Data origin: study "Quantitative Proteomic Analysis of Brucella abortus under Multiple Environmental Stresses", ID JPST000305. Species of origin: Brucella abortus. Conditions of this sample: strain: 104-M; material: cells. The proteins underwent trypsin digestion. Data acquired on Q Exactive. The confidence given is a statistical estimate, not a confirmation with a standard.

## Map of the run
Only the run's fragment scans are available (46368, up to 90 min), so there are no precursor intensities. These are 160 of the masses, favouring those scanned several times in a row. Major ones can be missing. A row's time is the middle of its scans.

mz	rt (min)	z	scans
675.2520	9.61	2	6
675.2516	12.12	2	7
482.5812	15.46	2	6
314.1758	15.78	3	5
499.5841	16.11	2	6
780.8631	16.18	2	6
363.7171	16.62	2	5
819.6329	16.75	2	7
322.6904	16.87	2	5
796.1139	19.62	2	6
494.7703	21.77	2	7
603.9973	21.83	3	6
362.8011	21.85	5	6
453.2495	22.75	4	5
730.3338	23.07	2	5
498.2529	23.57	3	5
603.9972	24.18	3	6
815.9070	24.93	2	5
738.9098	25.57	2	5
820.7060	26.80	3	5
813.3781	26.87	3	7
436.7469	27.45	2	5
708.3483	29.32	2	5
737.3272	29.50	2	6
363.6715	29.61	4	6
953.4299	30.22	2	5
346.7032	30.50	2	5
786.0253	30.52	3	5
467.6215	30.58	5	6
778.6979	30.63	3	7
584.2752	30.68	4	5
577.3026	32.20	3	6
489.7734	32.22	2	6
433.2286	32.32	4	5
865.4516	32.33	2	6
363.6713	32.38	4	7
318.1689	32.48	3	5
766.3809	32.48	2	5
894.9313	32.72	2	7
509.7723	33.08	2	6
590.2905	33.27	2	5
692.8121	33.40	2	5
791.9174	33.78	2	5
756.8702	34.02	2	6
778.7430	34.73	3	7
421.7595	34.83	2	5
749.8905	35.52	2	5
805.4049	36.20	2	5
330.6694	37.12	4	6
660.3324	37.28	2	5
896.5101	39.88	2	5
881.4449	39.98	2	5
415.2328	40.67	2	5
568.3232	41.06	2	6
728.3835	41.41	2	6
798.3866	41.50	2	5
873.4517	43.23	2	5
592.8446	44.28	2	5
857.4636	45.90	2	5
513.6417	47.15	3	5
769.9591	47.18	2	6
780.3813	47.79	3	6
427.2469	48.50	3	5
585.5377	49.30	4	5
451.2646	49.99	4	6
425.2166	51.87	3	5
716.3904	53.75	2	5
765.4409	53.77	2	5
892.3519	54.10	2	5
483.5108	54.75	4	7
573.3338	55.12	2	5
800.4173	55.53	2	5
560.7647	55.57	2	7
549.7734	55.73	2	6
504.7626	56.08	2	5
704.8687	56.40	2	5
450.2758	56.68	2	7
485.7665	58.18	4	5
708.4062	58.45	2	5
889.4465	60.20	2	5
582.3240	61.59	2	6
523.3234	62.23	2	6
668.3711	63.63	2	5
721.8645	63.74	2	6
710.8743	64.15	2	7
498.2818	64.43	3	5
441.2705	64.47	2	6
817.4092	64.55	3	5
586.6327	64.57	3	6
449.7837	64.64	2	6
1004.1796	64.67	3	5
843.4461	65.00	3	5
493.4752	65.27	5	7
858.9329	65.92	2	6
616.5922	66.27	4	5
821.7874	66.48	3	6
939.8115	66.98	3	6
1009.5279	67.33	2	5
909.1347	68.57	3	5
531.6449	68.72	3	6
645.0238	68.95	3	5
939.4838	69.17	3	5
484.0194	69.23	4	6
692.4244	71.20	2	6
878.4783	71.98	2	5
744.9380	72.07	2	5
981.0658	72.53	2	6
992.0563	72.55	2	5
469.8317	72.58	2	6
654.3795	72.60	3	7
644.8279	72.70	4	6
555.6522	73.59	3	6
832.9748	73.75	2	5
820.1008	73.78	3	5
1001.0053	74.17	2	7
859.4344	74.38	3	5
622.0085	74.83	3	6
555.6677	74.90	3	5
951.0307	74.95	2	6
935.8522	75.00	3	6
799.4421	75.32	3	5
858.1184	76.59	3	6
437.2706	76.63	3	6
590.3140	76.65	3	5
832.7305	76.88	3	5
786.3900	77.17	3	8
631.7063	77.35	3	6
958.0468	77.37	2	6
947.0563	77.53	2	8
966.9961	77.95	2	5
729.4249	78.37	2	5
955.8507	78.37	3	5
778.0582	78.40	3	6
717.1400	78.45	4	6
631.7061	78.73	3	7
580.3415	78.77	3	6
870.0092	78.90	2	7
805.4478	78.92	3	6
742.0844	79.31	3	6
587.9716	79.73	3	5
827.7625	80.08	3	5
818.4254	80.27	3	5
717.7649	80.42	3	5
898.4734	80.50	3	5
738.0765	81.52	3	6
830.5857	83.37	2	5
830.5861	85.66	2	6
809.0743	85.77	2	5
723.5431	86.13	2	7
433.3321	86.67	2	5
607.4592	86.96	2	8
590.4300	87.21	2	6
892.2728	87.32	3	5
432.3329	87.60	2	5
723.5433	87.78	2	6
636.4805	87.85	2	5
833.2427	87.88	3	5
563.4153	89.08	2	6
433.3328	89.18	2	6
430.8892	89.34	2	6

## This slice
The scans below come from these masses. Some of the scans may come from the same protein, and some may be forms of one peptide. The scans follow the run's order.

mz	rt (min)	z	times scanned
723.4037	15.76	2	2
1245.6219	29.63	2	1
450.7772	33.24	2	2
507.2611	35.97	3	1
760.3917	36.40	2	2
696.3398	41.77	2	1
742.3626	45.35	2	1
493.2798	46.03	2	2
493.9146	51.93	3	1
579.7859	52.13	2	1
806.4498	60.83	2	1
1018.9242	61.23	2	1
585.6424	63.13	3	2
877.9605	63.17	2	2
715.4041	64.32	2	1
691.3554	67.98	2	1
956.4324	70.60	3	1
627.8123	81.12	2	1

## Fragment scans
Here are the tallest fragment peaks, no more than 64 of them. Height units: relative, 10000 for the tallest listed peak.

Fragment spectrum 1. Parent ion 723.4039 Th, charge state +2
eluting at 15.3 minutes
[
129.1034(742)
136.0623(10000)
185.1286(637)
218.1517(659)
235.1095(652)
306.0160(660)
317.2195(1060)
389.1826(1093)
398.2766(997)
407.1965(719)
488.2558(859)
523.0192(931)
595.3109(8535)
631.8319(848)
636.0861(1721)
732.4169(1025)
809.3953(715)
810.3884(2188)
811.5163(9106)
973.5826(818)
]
Match: not identified

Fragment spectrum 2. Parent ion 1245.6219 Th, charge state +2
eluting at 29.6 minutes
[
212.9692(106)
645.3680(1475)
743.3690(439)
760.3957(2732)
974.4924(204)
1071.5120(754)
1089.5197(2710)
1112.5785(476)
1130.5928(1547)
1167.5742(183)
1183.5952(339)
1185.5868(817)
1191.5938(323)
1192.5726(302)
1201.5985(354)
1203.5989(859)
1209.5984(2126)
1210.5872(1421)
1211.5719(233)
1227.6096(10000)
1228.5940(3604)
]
Match: no peptide assigned

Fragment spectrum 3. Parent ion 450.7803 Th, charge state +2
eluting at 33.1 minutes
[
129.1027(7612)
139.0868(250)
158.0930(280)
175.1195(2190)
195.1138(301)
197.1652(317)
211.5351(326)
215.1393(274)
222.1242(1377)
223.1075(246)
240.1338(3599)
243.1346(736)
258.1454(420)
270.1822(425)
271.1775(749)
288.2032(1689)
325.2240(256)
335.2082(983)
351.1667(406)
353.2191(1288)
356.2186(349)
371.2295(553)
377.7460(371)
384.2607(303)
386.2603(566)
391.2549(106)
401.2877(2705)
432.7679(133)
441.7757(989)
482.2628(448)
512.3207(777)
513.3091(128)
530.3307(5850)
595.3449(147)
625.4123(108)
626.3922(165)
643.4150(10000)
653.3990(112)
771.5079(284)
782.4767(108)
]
Match: EKLEILR
ID confidence: almost certain
Fragment ions: y(1)-NH3 (158.0930) | y(1) (175.1195) | int(LE-CO) (215.1393) | b(2)-H2O (240.1338) | int(LE) (243.1346) | b(2) (258.1454) | y(2)-NH3 (271.1775) | y(2) (288.2032) | b(3)-H2O (353.2191) | int(LEI) (356.2186) | b(3) (371.2295) | y(6)-NH3^2 (377.7460) | y(3)-NH3 (384.2607) | y(6)^2 (386.2603) | y(3) (401.2877) | p-H2O^2 (441.7757) | b(4)-H2O (482.2628) | y(4)-H2O (512.3207) | y(4)-NH3 (513.3091) | y(4) (530.3307) | b(5)-H2O (595.3449) | y(5)-NH3 (626.3922) | y(5) (643.4150) | y(6) (771.5079)

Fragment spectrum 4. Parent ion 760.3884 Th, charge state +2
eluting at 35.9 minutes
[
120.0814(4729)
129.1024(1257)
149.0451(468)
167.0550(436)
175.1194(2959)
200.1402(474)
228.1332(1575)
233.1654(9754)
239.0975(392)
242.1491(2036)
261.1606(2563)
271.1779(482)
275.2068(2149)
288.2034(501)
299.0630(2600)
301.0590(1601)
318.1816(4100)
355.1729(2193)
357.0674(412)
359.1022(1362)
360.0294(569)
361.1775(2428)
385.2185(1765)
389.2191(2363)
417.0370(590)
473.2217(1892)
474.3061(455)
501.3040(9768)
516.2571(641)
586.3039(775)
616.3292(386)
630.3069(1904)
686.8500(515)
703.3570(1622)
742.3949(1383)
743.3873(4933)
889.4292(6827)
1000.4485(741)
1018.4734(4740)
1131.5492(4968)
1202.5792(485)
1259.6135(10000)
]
Match: FIGALEGESDPEKK
ID confidence: almost certain
Fragment ions: immonium F (120.0814) | y(1)-H2O (129.1024) | a(2) (233.1654) | int(IGA) (242.1491) | b(2) (261.1606) | y(2) (275.2068) | b(3) (318.1816) | b(4) (389.2191) | y(4) (501.3040) | y(5) (616.3292) | y(12)^2 (630.3069) | y(13)^2 (686.8500) | y(6) (703.3570) | y(8) (889.4292) | y(9)-H2O (1000.4485) | y(9) (1018.4734) | y(10) (1131.5492) | y(11) (1202.5792) | y(12) (1259.6135)

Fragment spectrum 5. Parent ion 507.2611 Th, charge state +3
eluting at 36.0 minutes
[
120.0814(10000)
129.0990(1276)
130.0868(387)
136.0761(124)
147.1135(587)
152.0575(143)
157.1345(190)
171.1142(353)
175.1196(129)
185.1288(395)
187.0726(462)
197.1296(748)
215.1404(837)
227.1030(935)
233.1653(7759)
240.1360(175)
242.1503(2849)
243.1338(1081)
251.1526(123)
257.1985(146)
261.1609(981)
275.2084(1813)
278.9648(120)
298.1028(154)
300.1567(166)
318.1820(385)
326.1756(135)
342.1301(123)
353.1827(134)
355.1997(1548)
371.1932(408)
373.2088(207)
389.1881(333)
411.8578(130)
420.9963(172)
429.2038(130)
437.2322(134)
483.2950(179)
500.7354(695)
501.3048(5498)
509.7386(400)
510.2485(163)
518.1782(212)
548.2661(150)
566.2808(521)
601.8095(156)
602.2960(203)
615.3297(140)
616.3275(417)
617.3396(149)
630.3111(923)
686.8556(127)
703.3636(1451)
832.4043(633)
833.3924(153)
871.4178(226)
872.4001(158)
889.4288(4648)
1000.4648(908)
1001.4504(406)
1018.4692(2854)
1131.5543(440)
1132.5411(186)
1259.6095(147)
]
The same neutral mass as scan 4, at another charge and at about the same time. Shared peaks include that scan's y(5), y(6), y(8), y(9), y(10), y(12), y(12)^2 and y(13)^2.
Match: FIGALEGESDPEKK
ID confidence: almost certain
Fragment ions: immonium F (120.0814) | y(1)-NH3 (130.0868) | y(1) (147.1135) | int(AL-CO) (157.1345) | int(IG) (171.1142) | int(AL) (185.1288) | int(EG) (187.0726) | int(LE-CO) (215.1404) | int(PE) (227.1030) | a(2) (233.1653) | y(4)-H2O^2 (242.1503) | int(LE) (243.1338) | y(4)^2 (251.1526) | y(2)-H2O (257.1985) | b(2) (261.1609) | y(2) (275.2084) | y(5)-NH3^2 (300.1567) | b(3) (318.1820) | int(DPE) (342.1301) | int(PEK) (355.1997) | int(GALE) (371.1932) | y(4)-H2O (483.2950) | y(9)-H2O^2 (500.7354) | y(4) (501.3048) | y(9)^2 (509.7386) | y(10)^2 (566.2808) | y(5) (616.3275) | y(12)^2 (630.3111) | y(13)^2 (686.8556) | y(6) (703.3636) | y(7) (832.4043) | y(8)-H2O (871.4178) | y(8)-NH3 (872.4001) | y(8) (889.4288) | y(9)-H2O (1000.4648) | b(10)-H2O (1001.4504) | y(9) (1018.4692) | y(10) (1131.5543) | y(12) (1259.6095)

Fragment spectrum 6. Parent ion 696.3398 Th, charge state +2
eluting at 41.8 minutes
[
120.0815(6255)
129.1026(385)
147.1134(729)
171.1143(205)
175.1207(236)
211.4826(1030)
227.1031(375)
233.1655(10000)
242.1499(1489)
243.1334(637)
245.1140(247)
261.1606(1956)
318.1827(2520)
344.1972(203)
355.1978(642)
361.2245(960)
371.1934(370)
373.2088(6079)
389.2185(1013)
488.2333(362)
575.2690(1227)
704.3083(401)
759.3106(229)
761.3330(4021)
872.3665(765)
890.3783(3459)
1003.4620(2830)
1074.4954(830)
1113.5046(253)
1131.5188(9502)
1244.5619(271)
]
Against scan 5, this peptide measures about 128.10 Da lighter. The peaks in common include scan 5's b(2), b(3) and y(1). Shifted by that mass: that scan's y(4) to 373.2088 (y(3) here), y(5) to 488.2333 (y(4) here), y(6) to 575.2690 (y(5) here), y(7) to 704.3083 (y(6) here), y(8) to 761.3330 (y(7) here).
Match: FIGALEGESDPEK
ID confidence: almost certain
Fragment ions: immonium F (120.0815) | y(1)-H2O (129.1026) | y(1) (147.1134) | int(IG) (171.1143) | int(PE) (227.1031) | a(2) (233.1655) | int(IGA) (242.1499) | int(LE) (243.1334) | b(2) (261.1606) | b(3) (318.1827) | y(3)-H2O (355.1978) | a(4) (361.2245) | int(GALE) (371.1934) | y(3) (373.2088) | b(4) (389.2185) | y(4) (488.2333) | y(5) (575.2690) | y(6) (704.3083) | y(7) (761.3330) | y(8)-H2O (872.3665) | y(8) (890.3783) | y(9) (1003.4620) | y(10) (1074.4954) | y(11)-H2O (1113.5046) | y(11) (1131.5188)

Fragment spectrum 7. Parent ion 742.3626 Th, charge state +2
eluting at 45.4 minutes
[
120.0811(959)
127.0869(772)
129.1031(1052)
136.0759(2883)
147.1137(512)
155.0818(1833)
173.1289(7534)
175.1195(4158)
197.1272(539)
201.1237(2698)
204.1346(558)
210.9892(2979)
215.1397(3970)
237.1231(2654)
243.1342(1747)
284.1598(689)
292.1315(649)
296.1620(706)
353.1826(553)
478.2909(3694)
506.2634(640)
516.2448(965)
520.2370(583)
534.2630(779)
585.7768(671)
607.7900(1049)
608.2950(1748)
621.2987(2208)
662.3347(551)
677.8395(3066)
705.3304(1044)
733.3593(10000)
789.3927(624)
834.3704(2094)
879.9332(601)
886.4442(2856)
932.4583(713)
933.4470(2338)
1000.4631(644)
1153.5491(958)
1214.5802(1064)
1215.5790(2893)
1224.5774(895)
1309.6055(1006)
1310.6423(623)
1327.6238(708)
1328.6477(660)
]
Match: unassigned

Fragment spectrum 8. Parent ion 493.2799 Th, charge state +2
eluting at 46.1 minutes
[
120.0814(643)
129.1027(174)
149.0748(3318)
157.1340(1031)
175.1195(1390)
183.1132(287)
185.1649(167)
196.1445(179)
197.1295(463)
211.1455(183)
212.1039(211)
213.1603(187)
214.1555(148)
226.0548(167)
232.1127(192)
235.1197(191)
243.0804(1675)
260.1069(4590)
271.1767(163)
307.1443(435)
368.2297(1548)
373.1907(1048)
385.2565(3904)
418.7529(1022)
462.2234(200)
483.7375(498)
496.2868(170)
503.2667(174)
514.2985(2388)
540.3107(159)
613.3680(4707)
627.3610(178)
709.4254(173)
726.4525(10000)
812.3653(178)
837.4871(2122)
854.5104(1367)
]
Match: MQLVEPLR
ID confidence: almost certain
Fragment ions: y(1) (175.1195) | int(LV-CO) (185.1649) | int(PL) (211.1455) | int(LV) (213.1603) | a(2) (232.1127) | b(2)-NH3 (243.0804) | b(2) (260.1069) | y(2)-NH3 (271.1767) | y(3)-NH3 (368.2297) | b(3) (373.1907) | y(3) (385.2565) | y(7)-H2O^2 (418.7529) | y(4)-H2O (496.2868) | y(4) (514.2985) | y(5) (613.3680) | y(6)-NH3 (709.4254) | y(6) (726.4525) | y(7)-NH3 (837.4871) | y(7) (854.5104)

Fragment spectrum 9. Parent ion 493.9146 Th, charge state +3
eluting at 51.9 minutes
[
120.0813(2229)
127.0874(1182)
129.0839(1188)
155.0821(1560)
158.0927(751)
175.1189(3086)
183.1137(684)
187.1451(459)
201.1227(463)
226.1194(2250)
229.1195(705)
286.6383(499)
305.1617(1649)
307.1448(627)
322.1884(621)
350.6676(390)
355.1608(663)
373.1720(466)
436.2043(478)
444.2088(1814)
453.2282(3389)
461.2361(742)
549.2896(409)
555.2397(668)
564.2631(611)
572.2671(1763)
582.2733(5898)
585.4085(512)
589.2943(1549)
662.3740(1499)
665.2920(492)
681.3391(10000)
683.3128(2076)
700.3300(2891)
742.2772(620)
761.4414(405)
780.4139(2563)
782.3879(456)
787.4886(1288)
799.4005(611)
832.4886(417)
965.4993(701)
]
Match: KDEAQQVVEMFR
ID confidence: almost certain
Fragment ions: immonium F (120.0813) | y(1)-NH3 (158.0927) | y(1) (175.1189) | int(VE-CO) (201.1227) | b(2)-H2O (226.1194) | int(VE) (229.1195) | b(5)^2 (286.6383) | y(2)-NH3 (305.1617) | y(2) (322.1884) | b(6)^2 (350.6676) | b(3)-H2O (355.1608) | b(3) (373.1720) | y(3)-NH3 (436.2043) | b(4) (444.2088) | y(3) (453.2282) | b(5)-NH3 (555.2397) | y(4)-H2O (564.2631) | b(5) (572.2671) | y(4) (582.2733) | y(5) (681.3391) | b(6) (700.3300) | y(6) (780.4139) | b(7) (799.4005)

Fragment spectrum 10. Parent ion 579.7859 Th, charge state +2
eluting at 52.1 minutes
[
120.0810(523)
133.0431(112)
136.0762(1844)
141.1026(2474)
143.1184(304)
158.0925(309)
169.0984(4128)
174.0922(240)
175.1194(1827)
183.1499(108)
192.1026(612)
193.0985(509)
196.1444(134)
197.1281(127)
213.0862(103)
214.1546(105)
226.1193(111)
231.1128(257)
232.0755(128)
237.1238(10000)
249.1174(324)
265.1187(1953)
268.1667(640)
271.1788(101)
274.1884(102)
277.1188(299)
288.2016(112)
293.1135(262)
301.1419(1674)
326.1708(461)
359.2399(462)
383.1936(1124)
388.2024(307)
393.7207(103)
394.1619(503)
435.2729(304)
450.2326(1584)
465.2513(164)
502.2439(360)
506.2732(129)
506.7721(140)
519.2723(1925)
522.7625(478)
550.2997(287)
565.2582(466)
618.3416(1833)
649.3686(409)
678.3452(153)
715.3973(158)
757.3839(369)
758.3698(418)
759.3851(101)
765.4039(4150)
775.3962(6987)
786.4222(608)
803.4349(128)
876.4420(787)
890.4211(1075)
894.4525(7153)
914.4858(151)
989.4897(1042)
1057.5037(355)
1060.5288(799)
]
Match: TYEFVC[+57.0215]ALR
ID confidence: almost certain
Fragment ions: immonium F (120.0810) | immonium C(cam) (133.0431) | immonium Y (136.0762) | y(1)-NH3 (158.0925) | y(1) (175.1194) | int(C[+57.0215]A) (232.0755) | a(2) (237.1238) | b(2) (265.1187) | y(2)-NH3 (271.1788) | int(EF) (277.1188) | y(2) (288.2016) | int(YE) (293.1135) | y(3) (359.2399) | b(3) (394.1619) | y(4)-NH3 (502.2439) | y(4) (519.2723) | y(5) (618.3416) | y(6) (765.4039) | y(7)-H2O (876.4420) | y(7) (894.4525)

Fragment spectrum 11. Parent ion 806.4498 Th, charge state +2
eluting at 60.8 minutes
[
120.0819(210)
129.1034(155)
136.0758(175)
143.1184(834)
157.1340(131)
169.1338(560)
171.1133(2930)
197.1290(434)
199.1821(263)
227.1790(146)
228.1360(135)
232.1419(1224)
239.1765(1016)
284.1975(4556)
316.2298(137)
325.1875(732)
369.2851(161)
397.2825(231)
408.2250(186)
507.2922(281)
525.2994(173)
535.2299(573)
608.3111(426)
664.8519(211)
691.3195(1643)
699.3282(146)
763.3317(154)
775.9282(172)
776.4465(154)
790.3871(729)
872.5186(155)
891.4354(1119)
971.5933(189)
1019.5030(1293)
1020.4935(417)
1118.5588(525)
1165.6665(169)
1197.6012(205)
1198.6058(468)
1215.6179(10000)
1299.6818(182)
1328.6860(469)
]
Match: AVLLPVQTVGVMGDGR
ID confidence: almost certain
Fragment ions: a(2) (143.1184) | int(PV-CO) (169.1338) | b(2) (171.1133) | int(PV) (197.1290) | int(VQ) (228.1360) | y(2) (232.1419) | b(3) (284.1975) | int(PVQ) (325.1875) | a(4) (369.2851) | b(4) (397.2825) | int(PVQTV) (525.2994) | y(5) (535.2299) | y(12)^2 (608.3111) | y(13)^2 (664.8519) | y(7) (691.3195) | y(8) (790.3871) | y(9) (891.4354) | y(10) (1019.5030) | y(11) (1118.5588) | y(12)-H2O (1197.6012) | y(12) (1215.6179) | y(13) (1328.6860)

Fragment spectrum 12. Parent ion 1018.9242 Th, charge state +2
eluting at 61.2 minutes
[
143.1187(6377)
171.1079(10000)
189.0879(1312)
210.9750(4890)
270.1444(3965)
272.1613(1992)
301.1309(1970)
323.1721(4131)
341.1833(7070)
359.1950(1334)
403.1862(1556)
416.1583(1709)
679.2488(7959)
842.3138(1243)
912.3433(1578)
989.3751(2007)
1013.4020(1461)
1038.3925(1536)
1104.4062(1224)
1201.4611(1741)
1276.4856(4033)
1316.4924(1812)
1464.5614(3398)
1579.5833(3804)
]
Match: AVTSVDGMTADFYHYDMN
ID confidence: almost certain
Fragment ions: a(2) (143.1187) | int(TS) (189.0879) | b(3) (272.1613) | int(YH) (301.1309) | b(4)-H2O (341.1833) | b(4) (359.1950) | int(HYD) (416.1583) | y(5) (679.2488) | y(6) (842.3138) | y(7) (989.3751) | y(8) (1104.4062) | y(10) (1276.4856) | y(12) (1464.5614) | y(13) (1579.5833)

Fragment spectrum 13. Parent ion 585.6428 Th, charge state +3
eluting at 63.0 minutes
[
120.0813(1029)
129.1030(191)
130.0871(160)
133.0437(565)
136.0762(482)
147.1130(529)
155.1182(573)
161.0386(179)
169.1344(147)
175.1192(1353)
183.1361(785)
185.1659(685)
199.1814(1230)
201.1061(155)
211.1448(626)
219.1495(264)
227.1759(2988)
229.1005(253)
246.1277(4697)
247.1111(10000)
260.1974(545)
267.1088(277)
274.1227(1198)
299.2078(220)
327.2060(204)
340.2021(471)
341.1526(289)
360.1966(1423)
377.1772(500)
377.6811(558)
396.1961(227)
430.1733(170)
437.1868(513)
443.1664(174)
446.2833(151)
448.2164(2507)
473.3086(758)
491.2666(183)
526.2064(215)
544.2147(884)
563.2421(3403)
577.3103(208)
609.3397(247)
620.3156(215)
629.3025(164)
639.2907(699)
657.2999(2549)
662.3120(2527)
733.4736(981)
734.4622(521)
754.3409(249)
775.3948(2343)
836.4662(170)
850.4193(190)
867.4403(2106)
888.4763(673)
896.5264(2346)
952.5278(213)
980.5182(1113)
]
Match: EHYNLPLILVDASDR
ID confidence: almost certain
Fragment ions: immonium Y (136.0762) | y(1) (175.1192) | b(2) (267.1088) | y(3) (377.1772) | b(6)^2 (377.6811) | b(3) (430.1733) | y(4) (448.2164) | b(4)-H2O (526.2064) | b(4) (544.2147) | y(5) (563.2421) | a(5) (629.3025) | b(5)-H2O (639.2907) | b(5) (657.2999) | y(6) (662.3120) | b(6) (754.3409) | y(7) (775.3948) | b(7)-NH3 (850.4193) | b(7) (867.4403) | y(8) (888.4763) | a(8) (952.5278) | b(8) (980.5182)

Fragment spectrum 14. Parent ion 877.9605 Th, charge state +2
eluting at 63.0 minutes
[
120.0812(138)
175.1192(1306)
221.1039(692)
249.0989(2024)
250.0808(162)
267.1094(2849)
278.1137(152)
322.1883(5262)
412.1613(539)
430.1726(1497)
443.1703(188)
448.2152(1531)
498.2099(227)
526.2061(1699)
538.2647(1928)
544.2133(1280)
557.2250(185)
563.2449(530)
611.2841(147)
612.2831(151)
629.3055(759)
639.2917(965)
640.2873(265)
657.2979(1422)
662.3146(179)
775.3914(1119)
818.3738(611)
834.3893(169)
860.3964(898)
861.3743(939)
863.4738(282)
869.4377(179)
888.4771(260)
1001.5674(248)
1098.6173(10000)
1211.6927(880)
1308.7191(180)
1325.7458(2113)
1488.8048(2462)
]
The same neutral mass as scan 13, in a different charge state and at about the same time. The peaks in common include that scan's b(4), b(5), y(1), y(4), y(5), y(6), y(7) and y(8).
Match: EHYNLPLILVDASDR
ID confidence: almost certain
Fragment ions: y(1) (175.1192) | b(2)-H2O (249.0989) | b(2) (267.1094) | int(YN) (278.1137) | b(3)-H2O (412.1613) | b(3) (430.1726) | y(4) (448.2152) | b(4)-H2O (526.2061) | b(4) (544.2133) | y(5) (563.2449) | a(5) (629.3055) | b(5)-H2O (639.2917) | b(5) (657.2979) | y(6) (662.3146) | y(7) (775.3914) | p-NH3^2 (869.4377) | y(8) (888.4771) | y(9) (1001.5674) | y(10) (1098.6173) | y(11) (1211.6927) | y(12)-NH3 (1308.7191) | y(12) (1325.7458) | y(13) (1488.8048)

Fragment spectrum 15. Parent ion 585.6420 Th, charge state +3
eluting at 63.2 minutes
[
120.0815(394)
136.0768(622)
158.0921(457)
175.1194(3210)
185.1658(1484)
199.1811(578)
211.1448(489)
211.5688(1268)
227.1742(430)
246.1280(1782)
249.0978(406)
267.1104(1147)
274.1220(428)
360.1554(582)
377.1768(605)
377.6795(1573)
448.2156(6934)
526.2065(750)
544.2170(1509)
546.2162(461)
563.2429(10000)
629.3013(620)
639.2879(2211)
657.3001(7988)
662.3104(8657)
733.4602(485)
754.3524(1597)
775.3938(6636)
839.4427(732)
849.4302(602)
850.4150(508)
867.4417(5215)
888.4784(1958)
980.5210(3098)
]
Same neutral mass as scan 14, in a different charge state and at about the same time. Shared peaks include that scan's b(4), b(5), y(1), y(4), y(5), y(6), y(7) and y(8).
Match: EHYNLPLILVDASDR
ID confidence: almost certain
Fragment ions: immonium Y (136.0768) | y(1)-NH3 (158.0921) | y(1) (175.1194) | int(LI-CO) (199.1811) | int(LP) (211.1448) | int(LI) (227.1742) | b(2)-H2O (249.0978) | b(2) (267.1104) | y(3)-NH3 (360.1554) | y(3) (377.1768) | b(6)^2 (377.6795) | y(4) (448.2156) | b(4)-H2O (526.2065) | b(4) (544.2170) | y(5)-NH3 (546.2162) | y(5) (563.2429) | a(5) (629.3013) | b(5)-H2O (639.2879) | b(5) (657.3001) | y(6) (662.3104) | b(6) (754.3524) | y(7) (775.3938) | a(7) (839.4427) | b(7)-H2O (849.4302) | b(7)-NH3 (850.4150) | b(7) (867.4417) | y(8) (888.4784) | b(8) (980.5210)

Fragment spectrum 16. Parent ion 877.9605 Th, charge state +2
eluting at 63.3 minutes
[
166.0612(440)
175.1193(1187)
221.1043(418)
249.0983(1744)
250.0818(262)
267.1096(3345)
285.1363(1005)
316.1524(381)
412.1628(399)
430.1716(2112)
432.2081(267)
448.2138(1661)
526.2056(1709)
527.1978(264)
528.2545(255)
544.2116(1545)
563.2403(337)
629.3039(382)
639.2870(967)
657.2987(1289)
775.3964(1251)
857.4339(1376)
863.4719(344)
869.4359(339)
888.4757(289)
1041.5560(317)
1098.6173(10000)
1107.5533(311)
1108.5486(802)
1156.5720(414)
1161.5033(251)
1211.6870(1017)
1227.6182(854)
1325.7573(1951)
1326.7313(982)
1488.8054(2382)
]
Same precursor as scan 14 and at about the same time. Shared peaks include scan 14's y(4), y(5), y(7), y(8), y(10), y(11), y(12) and y(13).
Match: EHYNLPLILVDASDR
ID confidence: almost certain
Fragment ions: y(1) (175.1193) | b(2)-H2O (249.0983) | b(2) (267.1096) | b(3)-H2O (412.1628) | b(3) (430.1716) | y(4) (448.2138) | b(4)-H2O (526.2056) | b(4)-NH3 (527.1978) | int(HYNL) (528.2545) | b(4) (544.2116) | y(5) (563.2403) | a(5) (629.3039) | b(5)-H2O (639.2870) | b(5) (657.2987) | y(7) (775.3964) | p-NH3^2 (869.4359) | y(8) (888.4757) | y(10) (1098.6173) | y(11) (1211.6870) | y(12) (1325.7573) | y(13) (1488.8054)

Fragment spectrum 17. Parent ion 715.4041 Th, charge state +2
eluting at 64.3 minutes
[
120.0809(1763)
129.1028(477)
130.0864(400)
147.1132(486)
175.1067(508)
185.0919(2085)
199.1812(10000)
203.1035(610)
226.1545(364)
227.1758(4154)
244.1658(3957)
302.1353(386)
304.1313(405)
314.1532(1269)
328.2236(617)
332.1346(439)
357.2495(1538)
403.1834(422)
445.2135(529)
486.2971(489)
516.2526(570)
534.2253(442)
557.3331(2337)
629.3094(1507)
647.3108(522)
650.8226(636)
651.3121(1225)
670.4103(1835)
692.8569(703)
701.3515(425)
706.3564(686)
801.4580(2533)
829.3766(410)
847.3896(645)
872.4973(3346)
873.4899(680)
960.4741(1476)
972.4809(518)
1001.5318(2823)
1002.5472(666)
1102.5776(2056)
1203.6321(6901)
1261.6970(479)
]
Match: none found

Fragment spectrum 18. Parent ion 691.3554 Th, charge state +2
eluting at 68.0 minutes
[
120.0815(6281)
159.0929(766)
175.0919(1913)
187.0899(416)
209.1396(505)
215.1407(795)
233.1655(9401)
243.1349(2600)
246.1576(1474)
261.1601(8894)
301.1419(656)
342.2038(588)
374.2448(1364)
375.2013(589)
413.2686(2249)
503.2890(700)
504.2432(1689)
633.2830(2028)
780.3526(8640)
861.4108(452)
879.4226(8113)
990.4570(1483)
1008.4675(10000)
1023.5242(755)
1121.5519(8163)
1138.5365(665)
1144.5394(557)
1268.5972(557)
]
Match: LFIEVFEEEAR
ID confidence: almost certain
Fragment ions: immonium F (120.0815) | int(IE-CO) (215.1407) | a(2) (233.1655) | int(IE) (243.1349) | y(2) (246.1576) | b(2) (261.1601) | int(IEV) (342.2038) | b(3) (374.2448) | y(3) (375.2013) | b(4) (503.2890) | y(4) (504.2432) | y(5) (633.2830) | y(6) (780.3526) | y(7)-H2O (861.4108) | y(7) (879.4226) | y(8)-H2O (990.4570) | y(8) (1008.4675) | y(9) (1121.5519)

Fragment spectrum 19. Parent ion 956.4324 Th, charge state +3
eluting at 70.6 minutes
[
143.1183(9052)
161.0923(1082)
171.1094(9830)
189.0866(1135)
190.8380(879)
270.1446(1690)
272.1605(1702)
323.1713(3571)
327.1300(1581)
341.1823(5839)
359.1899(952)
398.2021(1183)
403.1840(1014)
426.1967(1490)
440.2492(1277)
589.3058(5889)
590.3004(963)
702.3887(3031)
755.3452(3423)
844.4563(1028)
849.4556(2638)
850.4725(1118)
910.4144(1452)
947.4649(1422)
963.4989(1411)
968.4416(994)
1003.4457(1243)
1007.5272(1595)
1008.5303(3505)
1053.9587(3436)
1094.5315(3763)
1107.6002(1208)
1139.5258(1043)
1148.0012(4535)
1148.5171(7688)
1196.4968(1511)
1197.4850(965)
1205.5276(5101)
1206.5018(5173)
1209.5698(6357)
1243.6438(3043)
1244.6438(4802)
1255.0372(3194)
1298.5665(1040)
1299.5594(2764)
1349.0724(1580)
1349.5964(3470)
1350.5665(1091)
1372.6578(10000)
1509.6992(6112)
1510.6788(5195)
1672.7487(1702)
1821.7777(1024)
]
Against scan 12, this peptide measures about 830.44 Da heavier. Recurring here: scan 12's b(3) and b(4). Shifted by that mass: scan 12's y(5) to 1509.6992 (y(13) here), y(6) to 1672.7487 (y(14) here).
Match: AVTSVDGMTADFYHYDMNFLGNAATR
ID confidence: almost certain
Fragment ions: a(2) (143.1183) | int(TS-CO) (161.0923) | b(2) (171.1094) | int(TS) (189.0866) | b(3) (272.1605) | b(4)-H2O (341.1823) | b(4) (359.1899) | int(TSVD) (403.1840) | b(5)-H2O (440.2492) | y(6) (589.3058) | y(7) (702.3887) | y(13)^2 (755.3452) | y(8) (849.4556) | y(15)^2 (910.4144) | y(9) (963.4989) | y(17)^2 (1003.4457) | y(18)^2 (1053.9587) | y(10) (1094.5315) | y(20)^2 (1148.0012) | y(21)-H2O^2 (1196.4968) | y(21)^2 (1205.5276) | y(11) (1209.5698) | y(22)^2 (1255.0372) | y(23)^2 (1298.5665) | y(24)^2 (1349.0724) | y(13) (1509.6992) | y(14) (1672.7487)

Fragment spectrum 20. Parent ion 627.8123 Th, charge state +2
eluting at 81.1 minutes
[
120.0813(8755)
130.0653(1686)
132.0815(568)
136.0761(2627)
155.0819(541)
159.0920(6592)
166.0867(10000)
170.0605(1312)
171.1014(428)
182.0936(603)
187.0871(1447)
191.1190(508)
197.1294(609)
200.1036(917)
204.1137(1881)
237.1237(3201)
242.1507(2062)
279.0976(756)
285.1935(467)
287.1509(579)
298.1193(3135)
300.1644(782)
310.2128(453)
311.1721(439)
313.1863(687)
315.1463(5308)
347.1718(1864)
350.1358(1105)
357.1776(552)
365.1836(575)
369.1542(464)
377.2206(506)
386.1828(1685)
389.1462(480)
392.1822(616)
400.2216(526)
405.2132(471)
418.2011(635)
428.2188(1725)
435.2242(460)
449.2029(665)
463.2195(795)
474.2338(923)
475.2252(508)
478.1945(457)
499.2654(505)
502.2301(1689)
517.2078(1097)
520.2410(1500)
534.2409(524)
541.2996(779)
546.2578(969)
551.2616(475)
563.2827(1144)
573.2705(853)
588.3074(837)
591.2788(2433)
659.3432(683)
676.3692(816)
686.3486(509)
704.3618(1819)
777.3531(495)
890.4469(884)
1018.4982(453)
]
Match: AGLYDAIWQAF
ID confidence: almost certain
Fragment ions: immonium F (120.0813) | immonium Y (136.0761) | immonium W (159.0920) | y(1) (166.0867) | int(QA) (200.1036) | y(2) (237.1237) | b(3) (242.1507) | int(YD) (279.0976) | int(WQ-CO) (287.1509) | int(WQ) (315.1463) | y(3)-H2O (347.1718) | int(YDA) (350.1358) | y(3) (365.1836) | a(4) (377.2206) | int(WQA) (386.1828) | int(LYD) (392.1822) | b(4) (405.2132) | int(GLYD) (449.2029) | int(LYDA) (463.2195) | int(AIWQ) (499.2654) | b(5)-H2O (502.2301) | b(5) (520.2410) | y(4)-NH3 (534.2409) | y(4) (551.2616) | a(6) (563.2827) | b(6)-H2O (573.2705) | b(6) (591.2788) | a(7) (676.3692) | b(7)-H2O (686.3486) | b(7) (704.3618) | b(8) (890.4469) | b(9) (1018.4982)

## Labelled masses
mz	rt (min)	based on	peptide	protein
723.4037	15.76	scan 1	unknown	-
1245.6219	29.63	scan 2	unknown	-
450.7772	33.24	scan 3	EKLEILR	guaA
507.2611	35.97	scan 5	FIGALEGESDPEKK	guaA
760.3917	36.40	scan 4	FIGALEGESDPEKK	guaA
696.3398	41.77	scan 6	FIGALEGESDPEK	guaA
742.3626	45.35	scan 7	unknown	-
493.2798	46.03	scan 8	MQLVEPLR	guaA
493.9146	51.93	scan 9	KDEAQQVVEMFR	guaA
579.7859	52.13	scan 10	TYEFVC[+57.0215]ALR	guaA
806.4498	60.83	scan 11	AVLLPVQTVGVMGDGR	guaA
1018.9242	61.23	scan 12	AVTSVDGMTADFYHYDMN	guaA
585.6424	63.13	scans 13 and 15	EHYNLPLILVDASDR	guaA
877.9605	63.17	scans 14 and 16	EHYNLPLILVDASDR	guaA
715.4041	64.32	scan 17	unknown	-
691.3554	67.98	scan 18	LFIEVFEEEAR	guaA
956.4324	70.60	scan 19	AVTSVDGMTADFYHYDMNFLGNAATR	guaA
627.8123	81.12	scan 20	AGLYDAIWQAF	guaA

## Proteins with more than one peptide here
- Scans 3, 4, 5, 6, 8, 9, 10, 11, 12, 13, 14, 15, 16, 18, 19 and 20: 12 peptides of GMP synthase [glutamine-hydrolyzing] (guaA, Q577H0). These scans cover residues 262-302, 309-319, 365-372, 414-420 and 433-494 of its 520 residues.